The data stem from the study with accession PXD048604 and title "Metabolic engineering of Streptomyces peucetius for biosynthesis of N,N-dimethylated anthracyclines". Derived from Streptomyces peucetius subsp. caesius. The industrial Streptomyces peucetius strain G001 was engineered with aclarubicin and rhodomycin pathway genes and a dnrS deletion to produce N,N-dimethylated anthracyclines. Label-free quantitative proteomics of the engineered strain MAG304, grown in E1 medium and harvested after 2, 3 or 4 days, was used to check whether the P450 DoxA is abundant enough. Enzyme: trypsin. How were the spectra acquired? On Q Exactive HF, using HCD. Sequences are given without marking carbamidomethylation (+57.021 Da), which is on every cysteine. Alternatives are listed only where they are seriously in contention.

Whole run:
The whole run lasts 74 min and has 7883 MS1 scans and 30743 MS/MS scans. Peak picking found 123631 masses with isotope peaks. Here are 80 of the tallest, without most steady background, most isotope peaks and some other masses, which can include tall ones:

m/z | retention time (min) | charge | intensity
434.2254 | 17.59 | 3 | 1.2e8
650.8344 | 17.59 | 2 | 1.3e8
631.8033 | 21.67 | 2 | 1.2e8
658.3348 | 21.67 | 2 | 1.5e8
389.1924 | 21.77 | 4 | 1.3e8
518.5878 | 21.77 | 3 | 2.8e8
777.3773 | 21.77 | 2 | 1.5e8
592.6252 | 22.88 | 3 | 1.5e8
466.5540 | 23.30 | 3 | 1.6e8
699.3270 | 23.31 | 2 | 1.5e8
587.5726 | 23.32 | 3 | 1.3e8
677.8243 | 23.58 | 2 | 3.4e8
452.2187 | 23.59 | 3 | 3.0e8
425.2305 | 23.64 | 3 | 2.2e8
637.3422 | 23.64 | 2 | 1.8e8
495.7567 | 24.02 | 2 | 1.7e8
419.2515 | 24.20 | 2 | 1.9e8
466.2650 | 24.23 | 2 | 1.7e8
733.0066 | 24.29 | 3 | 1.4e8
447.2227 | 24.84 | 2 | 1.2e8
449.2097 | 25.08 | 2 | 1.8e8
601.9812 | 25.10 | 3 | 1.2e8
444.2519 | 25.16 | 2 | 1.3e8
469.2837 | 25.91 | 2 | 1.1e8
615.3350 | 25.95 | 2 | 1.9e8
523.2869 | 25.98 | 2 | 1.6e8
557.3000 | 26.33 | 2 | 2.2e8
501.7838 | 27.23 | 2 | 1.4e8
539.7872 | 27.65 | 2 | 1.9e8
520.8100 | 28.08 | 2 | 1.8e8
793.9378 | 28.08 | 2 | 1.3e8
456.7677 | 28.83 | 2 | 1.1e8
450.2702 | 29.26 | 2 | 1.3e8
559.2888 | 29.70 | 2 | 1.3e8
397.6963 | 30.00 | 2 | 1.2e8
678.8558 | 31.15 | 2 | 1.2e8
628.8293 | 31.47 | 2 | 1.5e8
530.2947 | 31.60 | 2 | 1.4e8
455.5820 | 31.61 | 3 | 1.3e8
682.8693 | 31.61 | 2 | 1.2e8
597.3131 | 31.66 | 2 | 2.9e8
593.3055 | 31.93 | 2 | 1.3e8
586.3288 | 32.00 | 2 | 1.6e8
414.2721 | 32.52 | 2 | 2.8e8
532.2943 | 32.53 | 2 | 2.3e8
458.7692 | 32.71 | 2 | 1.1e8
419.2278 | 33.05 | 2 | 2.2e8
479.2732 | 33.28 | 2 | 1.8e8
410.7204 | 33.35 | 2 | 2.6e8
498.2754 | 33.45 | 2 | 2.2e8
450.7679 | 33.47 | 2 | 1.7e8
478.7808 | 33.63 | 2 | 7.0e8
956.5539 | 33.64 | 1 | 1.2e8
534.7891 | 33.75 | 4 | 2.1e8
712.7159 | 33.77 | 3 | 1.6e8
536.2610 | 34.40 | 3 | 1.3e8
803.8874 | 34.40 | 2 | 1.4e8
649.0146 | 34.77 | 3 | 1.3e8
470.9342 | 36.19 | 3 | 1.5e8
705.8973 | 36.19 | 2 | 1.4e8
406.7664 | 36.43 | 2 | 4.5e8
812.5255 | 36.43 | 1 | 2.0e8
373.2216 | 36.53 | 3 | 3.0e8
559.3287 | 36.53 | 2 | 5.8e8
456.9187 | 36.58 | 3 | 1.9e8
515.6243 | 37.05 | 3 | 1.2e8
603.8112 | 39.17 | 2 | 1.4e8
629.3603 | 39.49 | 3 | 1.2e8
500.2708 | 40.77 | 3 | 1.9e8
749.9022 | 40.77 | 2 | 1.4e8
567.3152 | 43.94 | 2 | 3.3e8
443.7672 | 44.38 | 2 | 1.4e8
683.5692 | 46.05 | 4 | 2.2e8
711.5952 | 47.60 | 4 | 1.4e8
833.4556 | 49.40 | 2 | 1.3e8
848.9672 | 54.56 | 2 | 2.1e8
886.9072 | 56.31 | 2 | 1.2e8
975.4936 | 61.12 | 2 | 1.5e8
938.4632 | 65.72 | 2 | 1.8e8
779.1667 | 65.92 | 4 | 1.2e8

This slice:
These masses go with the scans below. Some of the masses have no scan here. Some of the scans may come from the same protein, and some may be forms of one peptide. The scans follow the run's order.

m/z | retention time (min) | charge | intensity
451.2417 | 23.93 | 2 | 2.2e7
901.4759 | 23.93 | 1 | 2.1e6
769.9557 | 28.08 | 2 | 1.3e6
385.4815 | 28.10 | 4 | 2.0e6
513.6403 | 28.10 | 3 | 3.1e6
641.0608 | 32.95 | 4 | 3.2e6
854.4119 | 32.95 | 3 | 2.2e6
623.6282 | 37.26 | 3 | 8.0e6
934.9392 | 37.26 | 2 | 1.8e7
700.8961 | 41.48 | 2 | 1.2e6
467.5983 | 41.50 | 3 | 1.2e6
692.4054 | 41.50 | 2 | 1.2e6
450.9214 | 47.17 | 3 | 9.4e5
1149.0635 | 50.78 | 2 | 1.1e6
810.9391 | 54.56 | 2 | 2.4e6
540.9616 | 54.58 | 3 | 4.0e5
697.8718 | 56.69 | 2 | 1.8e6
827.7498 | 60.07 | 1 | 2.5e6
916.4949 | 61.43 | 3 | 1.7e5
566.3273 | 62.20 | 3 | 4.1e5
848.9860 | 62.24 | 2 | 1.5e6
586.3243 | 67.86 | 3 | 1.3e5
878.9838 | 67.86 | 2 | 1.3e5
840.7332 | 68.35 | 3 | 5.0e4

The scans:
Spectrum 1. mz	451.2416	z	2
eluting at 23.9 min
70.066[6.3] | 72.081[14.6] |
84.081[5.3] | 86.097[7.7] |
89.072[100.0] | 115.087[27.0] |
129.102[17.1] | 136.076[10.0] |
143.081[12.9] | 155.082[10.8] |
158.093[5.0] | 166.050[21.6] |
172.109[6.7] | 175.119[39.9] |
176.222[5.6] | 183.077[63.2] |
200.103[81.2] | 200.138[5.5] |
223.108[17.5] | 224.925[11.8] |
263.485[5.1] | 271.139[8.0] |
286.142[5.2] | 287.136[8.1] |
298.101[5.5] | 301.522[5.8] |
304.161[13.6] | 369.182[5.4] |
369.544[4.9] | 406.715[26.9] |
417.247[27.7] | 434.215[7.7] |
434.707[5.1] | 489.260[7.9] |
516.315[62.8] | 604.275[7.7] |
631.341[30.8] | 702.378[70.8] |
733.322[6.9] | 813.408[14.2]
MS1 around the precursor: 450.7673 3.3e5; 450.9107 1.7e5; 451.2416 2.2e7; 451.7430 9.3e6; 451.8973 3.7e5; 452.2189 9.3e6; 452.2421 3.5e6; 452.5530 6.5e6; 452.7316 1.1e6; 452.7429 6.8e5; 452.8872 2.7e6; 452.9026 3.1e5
Peptide call: AQADVLER
Est. probability: 99%
Peak labels:
  72.081 immonium V
  86.097 immonium L/I
  158.093 y1-NH3
  172.109 a2
  175.119 y1
  183.077 b2-NH3
  200.103 b2
  271.139 b3
  286.142 int ADV
  287.136 y2-NH3
  304.161 y2
  406.715 y7-H2O++
  417.247 y3
  516.315 y4
  631.341 y5
  702.378 y6
  813.408 y7-NH3

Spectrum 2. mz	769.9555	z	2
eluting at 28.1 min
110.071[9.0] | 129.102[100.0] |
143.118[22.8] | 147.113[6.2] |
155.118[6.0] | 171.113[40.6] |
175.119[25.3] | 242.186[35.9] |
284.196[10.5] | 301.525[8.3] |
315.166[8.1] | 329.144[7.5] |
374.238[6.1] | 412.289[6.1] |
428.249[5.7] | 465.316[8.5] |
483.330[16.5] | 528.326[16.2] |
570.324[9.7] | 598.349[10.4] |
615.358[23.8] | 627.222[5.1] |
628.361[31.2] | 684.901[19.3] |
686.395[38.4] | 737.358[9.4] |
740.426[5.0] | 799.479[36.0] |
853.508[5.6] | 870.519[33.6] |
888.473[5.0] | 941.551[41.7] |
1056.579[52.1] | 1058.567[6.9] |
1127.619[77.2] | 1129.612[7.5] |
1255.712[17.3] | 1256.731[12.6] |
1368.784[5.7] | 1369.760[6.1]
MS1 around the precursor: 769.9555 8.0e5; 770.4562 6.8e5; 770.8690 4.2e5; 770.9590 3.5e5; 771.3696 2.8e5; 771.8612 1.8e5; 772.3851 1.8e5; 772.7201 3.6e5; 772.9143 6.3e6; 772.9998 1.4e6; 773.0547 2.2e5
Peptide call: AVLKADAALASPAGKR
Est. probability: 99%
Peak labels:
  143.118 a2
  171.113 b2
  175.119 y1
  242.186 int LK
  284.196 b3
  315.166 int KAD
  329.144 int ADAA
  412.289 b4
  428.249 int LKAD
  465.316 b5-H2O
  483.330 b5
  528.326 y5
  598.349 b6
  615.358 y6
  628.361 y13++
  684.901 y14++
  686.395 y7
  740.426 b8
  799.479 y8
  853.508 b9
  870.519 y9
  941.551 y10
  1056.579 y11
  1127.619 y12
  1255.712 y13
  1368.784 y14

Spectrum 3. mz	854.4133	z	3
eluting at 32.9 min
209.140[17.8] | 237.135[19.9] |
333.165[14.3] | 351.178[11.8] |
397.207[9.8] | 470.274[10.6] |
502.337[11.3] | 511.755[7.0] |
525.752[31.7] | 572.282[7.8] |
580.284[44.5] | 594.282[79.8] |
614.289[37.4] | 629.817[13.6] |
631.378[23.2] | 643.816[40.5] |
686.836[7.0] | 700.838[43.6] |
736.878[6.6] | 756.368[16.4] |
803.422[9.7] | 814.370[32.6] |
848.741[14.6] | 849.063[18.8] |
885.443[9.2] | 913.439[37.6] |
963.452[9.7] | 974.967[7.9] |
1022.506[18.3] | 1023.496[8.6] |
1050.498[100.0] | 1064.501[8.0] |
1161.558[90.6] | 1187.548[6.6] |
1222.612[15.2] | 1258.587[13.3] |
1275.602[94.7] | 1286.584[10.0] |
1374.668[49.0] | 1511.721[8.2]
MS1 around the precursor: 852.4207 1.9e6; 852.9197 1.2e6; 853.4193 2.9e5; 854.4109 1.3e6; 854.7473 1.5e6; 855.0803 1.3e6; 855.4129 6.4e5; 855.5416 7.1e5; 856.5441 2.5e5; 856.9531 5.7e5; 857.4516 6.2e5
Peptide call: GLRDGDAEVHHVNPTCGDEITLR
Est. probability: 99%
Source protein: SUF system NifU family Fe-S cluster assembly protein (OGH68_08300, A0ABY6I3S3)
Peak labels:
  209.140 int VH-CO
  237.135 int VH
  351.178 int HVN
  502.337 y4
  525.752 b10++
  572.282 y10-H2O++
  594.282 b11++
  614.289 b6
  631.378 y5
  643.816 b12++
  700.838 b13++
  756.368 y13++
  803.422 y7
  814.370 b8
  848.741 parent-NH3+++
  885.443 a9
  913.439 b9
  963.452 y8
  1022.506 a10
  1050.498 b10
  1064.501 y9
  1161.558 y10
  1187.548 b11
  1275.602 y11
  1374.668 y12
  1511.721 y13

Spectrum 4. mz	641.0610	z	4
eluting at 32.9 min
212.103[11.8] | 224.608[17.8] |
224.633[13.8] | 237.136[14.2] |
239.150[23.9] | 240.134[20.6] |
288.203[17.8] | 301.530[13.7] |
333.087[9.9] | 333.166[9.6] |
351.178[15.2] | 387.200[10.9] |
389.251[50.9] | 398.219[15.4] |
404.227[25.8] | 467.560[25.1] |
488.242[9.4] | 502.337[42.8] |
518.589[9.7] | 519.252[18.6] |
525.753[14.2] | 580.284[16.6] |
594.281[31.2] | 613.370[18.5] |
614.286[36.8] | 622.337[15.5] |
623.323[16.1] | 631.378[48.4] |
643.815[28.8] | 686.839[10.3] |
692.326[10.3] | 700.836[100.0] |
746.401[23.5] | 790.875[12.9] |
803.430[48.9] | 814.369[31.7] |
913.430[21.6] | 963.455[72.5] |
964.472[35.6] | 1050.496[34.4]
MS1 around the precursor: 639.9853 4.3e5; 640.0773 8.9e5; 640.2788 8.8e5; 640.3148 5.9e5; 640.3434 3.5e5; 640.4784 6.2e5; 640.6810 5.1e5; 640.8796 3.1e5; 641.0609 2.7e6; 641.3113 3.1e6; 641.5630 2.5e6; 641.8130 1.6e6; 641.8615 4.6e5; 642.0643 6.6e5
The same neutral mass as scan 3, at another charge and at about the same time. Shared peaks include that scan's b10++, b11++, b12++, b13++, y4, y5, y7 and y8.
Peptide call: GLRDGDAEVHHVNPTCGDEITLR
Est. probability: 99%
Source protein: SUF system NifU family Fe-S cluster assembly protein (OGH68_08300, A0ABY6I3S3)
Peak labels:
  212.103 int NP
  237.136 int VH
  288.203 y2
  333.087 int CGD
  351.178 int HVN
  389.251 y3
  467.560 b13+++
  502.337 y4
  525.753 b10++
  594.281 b11++
  613.370 y5-H2O
  614.286 b6
  631.378 y5
  643.815 b12++
  692.326 b13-NH3++
  700.836 b13++
  746.401 y6
  790.875 b15-H2O++
  803.430 y7
  814.369 b8
  913.430 b9
  963.455 y8
  1050.496 b10

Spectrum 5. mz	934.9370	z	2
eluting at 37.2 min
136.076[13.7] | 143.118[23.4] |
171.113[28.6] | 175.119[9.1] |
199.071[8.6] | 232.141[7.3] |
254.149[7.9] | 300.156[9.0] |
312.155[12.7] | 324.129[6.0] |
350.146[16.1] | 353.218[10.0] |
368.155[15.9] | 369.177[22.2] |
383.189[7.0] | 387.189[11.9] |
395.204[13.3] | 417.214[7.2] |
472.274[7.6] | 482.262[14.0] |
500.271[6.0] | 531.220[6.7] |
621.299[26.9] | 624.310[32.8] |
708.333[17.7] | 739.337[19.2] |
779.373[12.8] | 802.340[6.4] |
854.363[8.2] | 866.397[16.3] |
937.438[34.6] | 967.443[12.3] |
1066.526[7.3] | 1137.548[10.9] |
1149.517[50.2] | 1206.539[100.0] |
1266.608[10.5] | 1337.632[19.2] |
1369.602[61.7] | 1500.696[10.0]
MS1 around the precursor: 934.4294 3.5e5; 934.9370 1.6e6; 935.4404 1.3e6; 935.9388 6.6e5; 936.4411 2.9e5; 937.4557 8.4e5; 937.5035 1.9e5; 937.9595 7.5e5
Peptide call: AVESLYGPDASASPEYGR
Est. probability: 99%
Peak labels:
  136.076 immonium Y
  143.118 a2
  171.113 b2
  175.119 y1
  232.141 y2
  300.156 b3
  369.177 b4-H2O
  387.189 b4
  395.204 y3
  472.274 a5
  482.262 b5-H2O
  500.271 b5
  621.299 y5
  708.333 y6
  779.373 y7
  866.397 y8
  937.438 y9
  1149.517 y11
  1206.539 y12
  1369.602 y13

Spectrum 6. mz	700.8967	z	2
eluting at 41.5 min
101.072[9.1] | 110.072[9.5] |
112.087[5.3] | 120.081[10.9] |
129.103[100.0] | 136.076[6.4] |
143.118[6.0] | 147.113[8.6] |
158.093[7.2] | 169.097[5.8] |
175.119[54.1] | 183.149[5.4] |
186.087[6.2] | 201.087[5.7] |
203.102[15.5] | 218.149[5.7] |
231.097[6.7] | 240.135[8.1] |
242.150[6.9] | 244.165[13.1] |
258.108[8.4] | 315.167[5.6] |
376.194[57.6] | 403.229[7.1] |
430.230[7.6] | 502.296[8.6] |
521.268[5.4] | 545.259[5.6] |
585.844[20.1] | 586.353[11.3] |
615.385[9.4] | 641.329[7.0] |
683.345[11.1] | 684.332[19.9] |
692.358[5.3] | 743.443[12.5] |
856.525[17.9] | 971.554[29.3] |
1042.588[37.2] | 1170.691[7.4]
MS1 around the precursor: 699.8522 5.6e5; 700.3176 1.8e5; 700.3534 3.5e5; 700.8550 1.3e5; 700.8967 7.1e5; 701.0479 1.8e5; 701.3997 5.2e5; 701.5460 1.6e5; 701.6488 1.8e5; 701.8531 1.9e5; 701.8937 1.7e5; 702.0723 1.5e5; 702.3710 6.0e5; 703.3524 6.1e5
Peptide call: TEKADLQLVLDR
Est. probability: 90%
Peak labels:
  101.072 immonium Q
  112.087 immonium R-NH3
  158.093 y1-NH3
  175.119 y1
  203.102 a2
  231.097 b2
  242.150 int LQ
  315.167 int KAD
  403.229 y3
  430.230 b4
  502.296 y4
  545.259 b5
  585.844 y10++
  615.385 y5
  743.443 y6
  856.525 y7
  971.554 y8
  1042.588 y9
  1170.691 y10

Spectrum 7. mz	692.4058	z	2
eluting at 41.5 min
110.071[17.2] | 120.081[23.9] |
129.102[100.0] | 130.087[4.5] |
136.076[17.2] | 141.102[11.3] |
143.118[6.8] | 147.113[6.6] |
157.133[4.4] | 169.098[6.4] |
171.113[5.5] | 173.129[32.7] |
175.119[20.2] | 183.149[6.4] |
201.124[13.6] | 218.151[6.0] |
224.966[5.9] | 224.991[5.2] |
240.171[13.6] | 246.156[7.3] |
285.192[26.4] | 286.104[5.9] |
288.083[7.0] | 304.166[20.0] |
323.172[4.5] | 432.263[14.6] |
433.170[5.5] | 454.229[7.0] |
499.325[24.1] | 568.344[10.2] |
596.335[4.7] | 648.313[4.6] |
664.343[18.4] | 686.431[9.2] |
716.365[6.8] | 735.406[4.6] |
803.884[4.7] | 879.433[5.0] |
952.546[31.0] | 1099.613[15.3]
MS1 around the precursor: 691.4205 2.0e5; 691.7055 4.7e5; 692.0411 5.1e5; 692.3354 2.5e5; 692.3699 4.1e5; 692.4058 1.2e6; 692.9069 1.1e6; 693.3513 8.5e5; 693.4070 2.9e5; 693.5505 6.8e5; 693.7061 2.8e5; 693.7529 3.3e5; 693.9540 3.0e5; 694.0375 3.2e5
Peptide call: no reliable match

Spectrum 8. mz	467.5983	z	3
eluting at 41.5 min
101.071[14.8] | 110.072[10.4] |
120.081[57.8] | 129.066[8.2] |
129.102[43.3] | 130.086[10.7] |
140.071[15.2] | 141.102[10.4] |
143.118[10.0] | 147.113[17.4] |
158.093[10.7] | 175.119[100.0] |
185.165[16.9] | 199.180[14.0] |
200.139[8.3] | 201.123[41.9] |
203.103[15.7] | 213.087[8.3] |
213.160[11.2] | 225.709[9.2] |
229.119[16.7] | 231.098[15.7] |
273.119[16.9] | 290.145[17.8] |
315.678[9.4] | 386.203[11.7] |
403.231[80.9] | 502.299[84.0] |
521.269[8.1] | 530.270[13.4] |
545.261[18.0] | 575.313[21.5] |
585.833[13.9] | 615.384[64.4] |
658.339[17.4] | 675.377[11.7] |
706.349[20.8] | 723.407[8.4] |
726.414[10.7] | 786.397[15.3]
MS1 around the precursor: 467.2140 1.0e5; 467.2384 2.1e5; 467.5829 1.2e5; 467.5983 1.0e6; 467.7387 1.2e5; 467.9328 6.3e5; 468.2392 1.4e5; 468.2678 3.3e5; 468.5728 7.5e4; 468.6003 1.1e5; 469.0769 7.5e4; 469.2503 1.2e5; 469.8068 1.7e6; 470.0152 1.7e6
Same neutral mass as scan 6, in a different charge state and at about the same time. Recurring here: that scan's b2, b5, y1, y3, y4 and y5.
Peptide call: TEKADLQLVLDR
Est. probability: 99%
Peak labels:
  101.071 immonium Q
  158.093 y1-NH3
  175.119 y1
  185.165 int LV-CO
  200.139 int KA
  201.123 int DL-CO
  203.103 a2
  213.087 b2-H2O
  213.160 int LV
  229.119 int DL
  231.098 b2
  273.119 y2-NH3
  290.145 y2
  386.203 y3-NH3
  403.231 y3
  502.299 y4
  545.261 b5
  615.384 y5
  658.339 b6
  726.414 y6-NH3
  786.397 b7

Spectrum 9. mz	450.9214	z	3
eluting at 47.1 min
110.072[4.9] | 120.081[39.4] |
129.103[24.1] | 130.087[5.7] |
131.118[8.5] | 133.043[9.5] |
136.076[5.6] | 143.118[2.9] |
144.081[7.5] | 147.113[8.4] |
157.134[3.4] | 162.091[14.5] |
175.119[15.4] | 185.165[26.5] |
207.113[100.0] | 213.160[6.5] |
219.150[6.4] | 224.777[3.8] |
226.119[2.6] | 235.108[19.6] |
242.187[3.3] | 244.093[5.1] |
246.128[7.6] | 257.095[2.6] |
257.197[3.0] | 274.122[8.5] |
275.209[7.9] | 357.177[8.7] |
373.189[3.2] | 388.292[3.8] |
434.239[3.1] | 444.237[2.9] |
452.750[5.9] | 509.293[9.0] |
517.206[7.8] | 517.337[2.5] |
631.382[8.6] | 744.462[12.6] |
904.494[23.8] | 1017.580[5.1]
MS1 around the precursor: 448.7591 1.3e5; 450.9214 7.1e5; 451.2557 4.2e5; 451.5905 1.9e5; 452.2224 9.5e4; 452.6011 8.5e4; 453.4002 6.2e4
Peptide call: SFVLCLNEIKK
Est. probability: 99%
Peak labels:
  120.081 immonium F
  129.103 y1-H2O
  130.087 y1-NH3
  133.043 immonium C(cam)
  147.113 y1
  185.165 int VL-CO
  207.113 a2
  213.160 int VL
  235.108 b2
  242.187 int IK
  244.093 int NE
  246.128 int LC-CO
  257.197 y2-H2O
  274.122 int LC
  275.209 y2
  357.177 int LNE
  373.189 int VLC
  388.292 y3
  444.237 y7-NH3++
  452.750 y7++
  509.293 y8++
  517.206 int CLNE
  517.337 y4
  631.382 y5
  744.462 y6
  904.494 y7
  1017.580 y8

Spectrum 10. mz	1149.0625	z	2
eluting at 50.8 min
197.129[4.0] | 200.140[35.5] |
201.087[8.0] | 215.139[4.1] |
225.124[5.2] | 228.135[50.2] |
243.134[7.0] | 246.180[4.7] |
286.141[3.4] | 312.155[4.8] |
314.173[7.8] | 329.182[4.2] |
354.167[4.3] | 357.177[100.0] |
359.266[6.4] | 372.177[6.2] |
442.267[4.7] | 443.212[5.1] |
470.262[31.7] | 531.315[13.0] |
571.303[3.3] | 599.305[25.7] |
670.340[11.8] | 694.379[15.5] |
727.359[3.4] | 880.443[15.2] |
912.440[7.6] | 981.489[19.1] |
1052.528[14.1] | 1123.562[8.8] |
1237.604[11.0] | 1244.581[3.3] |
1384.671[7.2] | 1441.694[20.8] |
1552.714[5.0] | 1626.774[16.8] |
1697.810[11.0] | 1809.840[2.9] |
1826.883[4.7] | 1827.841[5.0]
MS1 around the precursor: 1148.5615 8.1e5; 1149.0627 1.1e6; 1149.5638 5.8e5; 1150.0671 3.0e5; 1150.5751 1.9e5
Peptide call: unassigned

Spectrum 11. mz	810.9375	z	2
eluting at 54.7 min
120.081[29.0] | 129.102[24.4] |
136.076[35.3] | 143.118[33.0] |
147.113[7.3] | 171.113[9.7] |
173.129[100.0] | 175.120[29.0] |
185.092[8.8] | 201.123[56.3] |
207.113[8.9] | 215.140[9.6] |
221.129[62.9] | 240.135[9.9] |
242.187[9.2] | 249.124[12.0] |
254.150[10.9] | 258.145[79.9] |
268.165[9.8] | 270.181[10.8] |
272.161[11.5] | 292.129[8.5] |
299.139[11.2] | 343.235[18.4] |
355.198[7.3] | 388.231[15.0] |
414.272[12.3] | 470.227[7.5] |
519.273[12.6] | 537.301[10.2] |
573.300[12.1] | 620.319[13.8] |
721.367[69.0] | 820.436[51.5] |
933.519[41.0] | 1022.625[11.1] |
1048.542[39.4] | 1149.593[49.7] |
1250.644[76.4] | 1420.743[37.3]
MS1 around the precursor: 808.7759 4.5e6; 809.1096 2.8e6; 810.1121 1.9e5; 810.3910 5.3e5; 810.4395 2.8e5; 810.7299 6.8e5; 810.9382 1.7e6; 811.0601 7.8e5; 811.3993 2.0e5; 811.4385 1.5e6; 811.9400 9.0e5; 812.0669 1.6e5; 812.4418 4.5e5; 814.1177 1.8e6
Peptide call: TVGLTTDLVTTMGGVR
Est. probability: 99%
Peak labels:
  143.118 int GL-CO
  171.113 int GL
  173.129 a2
  175.120 y1
  201.123 b2
  215.140 int LT
  240.135 b3-H2O
  254.150 int GLT-H2O
  258.145 b3
  270.181 int VGL
  272.161 int GLT
  388.231 y4
  519.273 y5
  620.319 y6
  721.367 y7
  820.436 y8
  933.519 y9
  1048.542 y10
  1149.593 y11
  1250.644 y12
  1420.743 y14

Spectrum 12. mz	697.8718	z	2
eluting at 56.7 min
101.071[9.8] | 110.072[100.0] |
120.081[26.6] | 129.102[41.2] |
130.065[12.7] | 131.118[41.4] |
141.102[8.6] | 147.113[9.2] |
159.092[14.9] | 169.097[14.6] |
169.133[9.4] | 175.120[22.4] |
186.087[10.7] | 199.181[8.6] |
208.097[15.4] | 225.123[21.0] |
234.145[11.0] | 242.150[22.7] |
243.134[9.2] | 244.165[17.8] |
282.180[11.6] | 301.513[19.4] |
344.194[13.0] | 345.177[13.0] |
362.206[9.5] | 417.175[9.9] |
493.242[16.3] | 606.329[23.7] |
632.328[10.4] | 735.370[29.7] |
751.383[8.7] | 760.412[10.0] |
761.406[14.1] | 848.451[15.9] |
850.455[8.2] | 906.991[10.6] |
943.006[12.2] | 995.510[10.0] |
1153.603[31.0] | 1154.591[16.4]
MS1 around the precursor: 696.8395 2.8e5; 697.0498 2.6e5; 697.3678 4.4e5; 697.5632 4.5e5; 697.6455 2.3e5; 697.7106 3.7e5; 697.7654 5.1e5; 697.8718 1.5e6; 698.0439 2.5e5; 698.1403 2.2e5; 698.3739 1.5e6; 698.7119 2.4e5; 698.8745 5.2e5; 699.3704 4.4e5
Peptide call: IQGTFLELMQSK
Est. probability: 99%
Source protein: SUF system NifU family Fe-S cluster assembly protein (OGH68_08300, A0ABY6I3S3)
Peak labels:
  101.071 immonium Q
  120.081 immonium F
  129.102 y1-H2O
  147.113 y1
  225.123 b2-NH3
  234.145 y2
  242.150 b2
  344.194 y3-H2O
  345.177 y3-NH3
  362.206 y3
  493.242 y4
  606.329 y5
  632.328 y11-H2O++
  735.370 y6
  848.451 y7
  995.510 y8
  1153.603 y10

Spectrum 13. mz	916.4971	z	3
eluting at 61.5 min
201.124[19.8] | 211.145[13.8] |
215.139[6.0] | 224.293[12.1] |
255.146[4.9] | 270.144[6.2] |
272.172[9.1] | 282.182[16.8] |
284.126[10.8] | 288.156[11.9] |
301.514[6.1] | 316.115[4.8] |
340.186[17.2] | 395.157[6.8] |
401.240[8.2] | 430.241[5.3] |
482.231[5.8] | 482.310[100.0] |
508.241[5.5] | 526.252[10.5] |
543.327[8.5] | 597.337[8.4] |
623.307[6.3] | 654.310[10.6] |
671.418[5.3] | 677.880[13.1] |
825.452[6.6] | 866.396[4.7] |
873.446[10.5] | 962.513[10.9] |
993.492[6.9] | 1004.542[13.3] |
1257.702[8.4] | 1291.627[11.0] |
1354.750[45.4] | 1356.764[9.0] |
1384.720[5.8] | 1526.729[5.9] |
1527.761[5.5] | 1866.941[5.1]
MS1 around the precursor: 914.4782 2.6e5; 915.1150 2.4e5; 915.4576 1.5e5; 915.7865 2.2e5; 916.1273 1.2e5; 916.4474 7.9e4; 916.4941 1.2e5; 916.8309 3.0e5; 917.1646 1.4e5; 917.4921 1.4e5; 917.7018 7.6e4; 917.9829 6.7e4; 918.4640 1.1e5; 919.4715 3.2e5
Peptide call: LSVTPIEPADLEQPPVVHLDDPLPR
Est. probability: 90%
Source protein: Betaine/proline/choline family ABC transporter ATP-binding protein (OGH68_20465, A0ABY6I9A9)
Peak labels:
  201.124 b2
  211.145 int PI
  255.146 y2-NH3
  270.144 int SVT-H2O
  272.172 y2
  282.182 b3-H2O
  284.126 int PAD
  288.156 int SVT
  340.186 int PIE
  401.240 b4
  482.310 y4
  526.252 int PADLE
  597.337 y5
  623.307 int PIEPAD
  654.310 int PADLEQ
  677.880 y12++
  825.452 y7
  962.513 y8
  1257.702 y11
  1354.750 y12

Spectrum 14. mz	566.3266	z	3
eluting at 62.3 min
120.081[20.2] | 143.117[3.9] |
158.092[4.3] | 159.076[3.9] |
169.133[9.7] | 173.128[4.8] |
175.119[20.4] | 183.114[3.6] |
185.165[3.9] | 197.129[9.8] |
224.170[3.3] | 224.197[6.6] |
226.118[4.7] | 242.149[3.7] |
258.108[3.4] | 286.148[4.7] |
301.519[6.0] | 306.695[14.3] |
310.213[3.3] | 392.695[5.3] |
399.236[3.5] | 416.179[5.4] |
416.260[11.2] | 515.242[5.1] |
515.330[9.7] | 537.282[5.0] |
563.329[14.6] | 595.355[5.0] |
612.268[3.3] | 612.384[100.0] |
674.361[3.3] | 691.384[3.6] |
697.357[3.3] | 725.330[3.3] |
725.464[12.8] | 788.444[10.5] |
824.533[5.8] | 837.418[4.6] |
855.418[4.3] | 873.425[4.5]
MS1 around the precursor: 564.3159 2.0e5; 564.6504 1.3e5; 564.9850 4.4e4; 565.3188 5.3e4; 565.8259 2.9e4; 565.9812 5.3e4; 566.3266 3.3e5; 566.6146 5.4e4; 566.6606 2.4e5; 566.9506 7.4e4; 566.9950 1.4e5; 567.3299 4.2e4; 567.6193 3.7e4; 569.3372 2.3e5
Peptide call: TGEQVSLSAVLPVLQR
Est. probability: 99%
Peak labels:
  158.092 y1-NH3
  159.076 b2
  169.133 int PV-CO
  175.119 y1
  197.129 int PV
  242.149 int LQ
  258.108 int EQ
  286.148 y2-NH3
  306.695 y5++
  310.213 int VLP
  399.236 y3-NH3
  416.179 b4
  416.260 y3
  515.242 b5
  515.330 y4
  595.355 y5-NH3
  612.384 y5
  697.357 b7-H2O
  725.464 y6
  824.533 y7
  855.418 b9-H2O
  873.425 b9

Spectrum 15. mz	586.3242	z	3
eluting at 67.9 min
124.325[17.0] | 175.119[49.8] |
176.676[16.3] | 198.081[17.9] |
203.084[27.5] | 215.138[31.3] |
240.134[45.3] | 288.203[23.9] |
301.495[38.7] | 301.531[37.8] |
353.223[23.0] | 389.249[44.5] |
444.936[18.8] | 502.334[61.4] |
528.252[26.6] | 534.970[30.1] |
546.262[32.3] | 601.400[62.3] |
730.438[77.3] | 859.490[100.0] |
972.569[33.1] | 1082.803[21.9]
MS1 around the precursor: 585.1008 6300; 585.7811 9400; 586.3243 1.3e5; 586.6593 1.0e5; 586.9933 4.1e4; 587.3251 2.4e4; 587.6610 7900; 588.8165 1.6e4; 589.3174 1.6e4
Peptide call: MAETLPAALEEVLTLR
Est. probability: 99%
Peak labels:
  175.119 y1
  203.084 b2
  215.138 int TL
  240.134 int PAA
  288.203 y2
  389.249 y3
  502.334 y4
  528.252 b5-H2O
  546.262 b5
  601.400 y5
  730.438 y6
  859.490 y7
  972.569 y8

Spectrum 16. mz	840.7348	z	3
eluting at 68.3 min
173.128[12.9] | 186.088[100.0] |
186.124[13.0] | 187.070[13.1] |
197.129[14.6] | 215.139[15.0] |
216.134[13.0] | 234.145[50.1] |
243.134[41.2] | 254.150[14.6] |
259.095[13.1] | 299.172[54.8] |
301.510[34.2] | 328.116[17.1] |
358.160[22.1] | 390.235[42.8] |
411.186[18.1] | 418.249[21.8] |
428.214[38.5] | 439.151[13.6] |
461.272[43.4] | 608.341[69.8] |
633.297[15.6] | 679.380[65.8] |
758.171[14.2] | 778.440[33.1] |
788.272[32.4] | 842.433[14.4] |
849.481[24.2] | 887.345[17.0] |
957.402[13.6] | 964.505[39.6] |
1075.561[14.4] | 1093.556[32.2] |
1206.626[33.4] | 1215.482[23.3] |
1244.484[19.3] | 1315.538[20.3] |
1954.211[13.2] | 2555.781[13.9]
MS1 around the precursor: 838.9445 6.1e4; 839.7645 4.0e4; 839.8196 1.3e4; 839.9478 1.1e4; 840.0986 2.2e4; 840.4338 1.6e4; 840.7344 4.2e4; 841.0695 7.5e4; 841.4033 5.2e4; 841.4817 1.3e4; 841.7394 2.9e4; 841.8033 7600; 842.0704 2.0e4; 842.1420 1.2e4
Peptide call: GQIEPDDAMEEVLEDAVAFAGVSK
Est. probability: 99%
Source protein: SUF system NifU family Fe-S cluster assembly protein (OGH68_08300, A0ABY6I3S3)
Peak labels:
  186.088 b2
  187.070 int DA
  215.139 int IE-CO
  216.134 y2-H2O
  234.145 y2
  243.134 int IE
  259.095 int EE
  299.172 b3
  328.116 int PDD
  358.160 int EEV
  390.235 y4
  411.186 b4-NH3
  428.214 b4
  461.272 y5
  608.341 y6
  679.380 y7
  778.440 y8
  849.481 y9
  957.402 b9
  964.505 y10
  1093.556 y11
  1206.626 y12
  1215.482 b11

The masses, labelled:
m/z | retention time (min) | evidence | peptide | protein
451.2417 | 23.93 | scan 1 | AQADVLER | -
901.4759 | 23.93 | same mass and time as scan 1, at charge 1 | AQADVLER | -
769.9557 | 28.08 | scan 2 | AVLKADAALASPAGKR | -
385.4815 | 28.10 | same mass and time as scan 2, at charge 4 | AVLKADAALASPAGKR | -
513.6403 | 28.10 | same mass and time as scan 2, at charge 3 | AVLKADAALASPAGKR | -
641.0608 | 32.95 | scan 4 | GLRDGDAEVHHVNPTCGDEITLR | SUF system NifU family Fe-S cluster assembly protein (A0ABY6I3S3)
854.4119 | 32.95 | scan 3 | GLRDGDAEVHHVNPTCGDEITLR | SUF system NifU family Fe-S cluster assembly protein (A0ABY6I3S3)
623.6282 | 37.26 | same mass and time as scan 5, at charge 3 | AVESLYGPDASASPEYGR | -
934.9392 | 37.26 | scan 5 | AVESLYGPDASASPEYGR | -
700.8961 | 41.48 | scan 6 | TEKADLQLVLDR | -
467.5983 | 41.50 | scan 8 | TEKADLQLVLDR | -
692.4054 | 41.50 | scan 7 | unknown | -
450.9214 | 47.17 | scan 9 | SFVLCLNEIKK | -
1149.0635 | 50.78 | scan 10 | unknown | -
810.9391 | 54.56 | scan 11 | TVGLTTDLVTTMGGVR | -
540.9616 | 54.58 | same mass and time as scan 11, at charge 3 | TVGLTTDLVTTMGGVR | -
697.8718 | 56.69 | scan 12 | IQGTFLELMQSK | SUF system NifU family Fe-S cluster assembly protein (A0ABY6I3S3)
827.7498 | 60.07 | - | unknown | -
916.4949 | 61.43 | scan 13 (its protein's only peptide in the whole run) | LSVTPIEPADLEQPPVVHLDDPLPR | Betaine/proline/choline family ABC transporter ATP-binding protein (A0ABY6I9A9) (rests on one peptide)
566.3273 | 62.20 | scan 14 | TGEQVSLSAVLPVLQR | -
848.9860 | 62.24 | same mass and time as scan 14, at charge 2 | TGEQVSLSAVLPVLQR | -
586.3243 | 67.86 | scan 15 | MAETLPAALEEVLTLR | -
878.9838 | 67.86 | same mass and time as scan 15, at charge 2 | MAETLPAALEEVLTLR | -
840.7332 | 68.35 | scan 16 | GQIEPDDAMEEVLEDAVAFAGVSK | SUF system NifU family Fe-S cluster assembly protein (A0ABY6I3S3)

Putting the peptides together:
- Scans 3, 4, 12 and 16: 3 peptides of SUF system NifU family Fe-S cluster assembly protein (OGH68_08300, A0ABY6I3S3). These scans cover residues 22-44 and 87-122 of its 154 residues.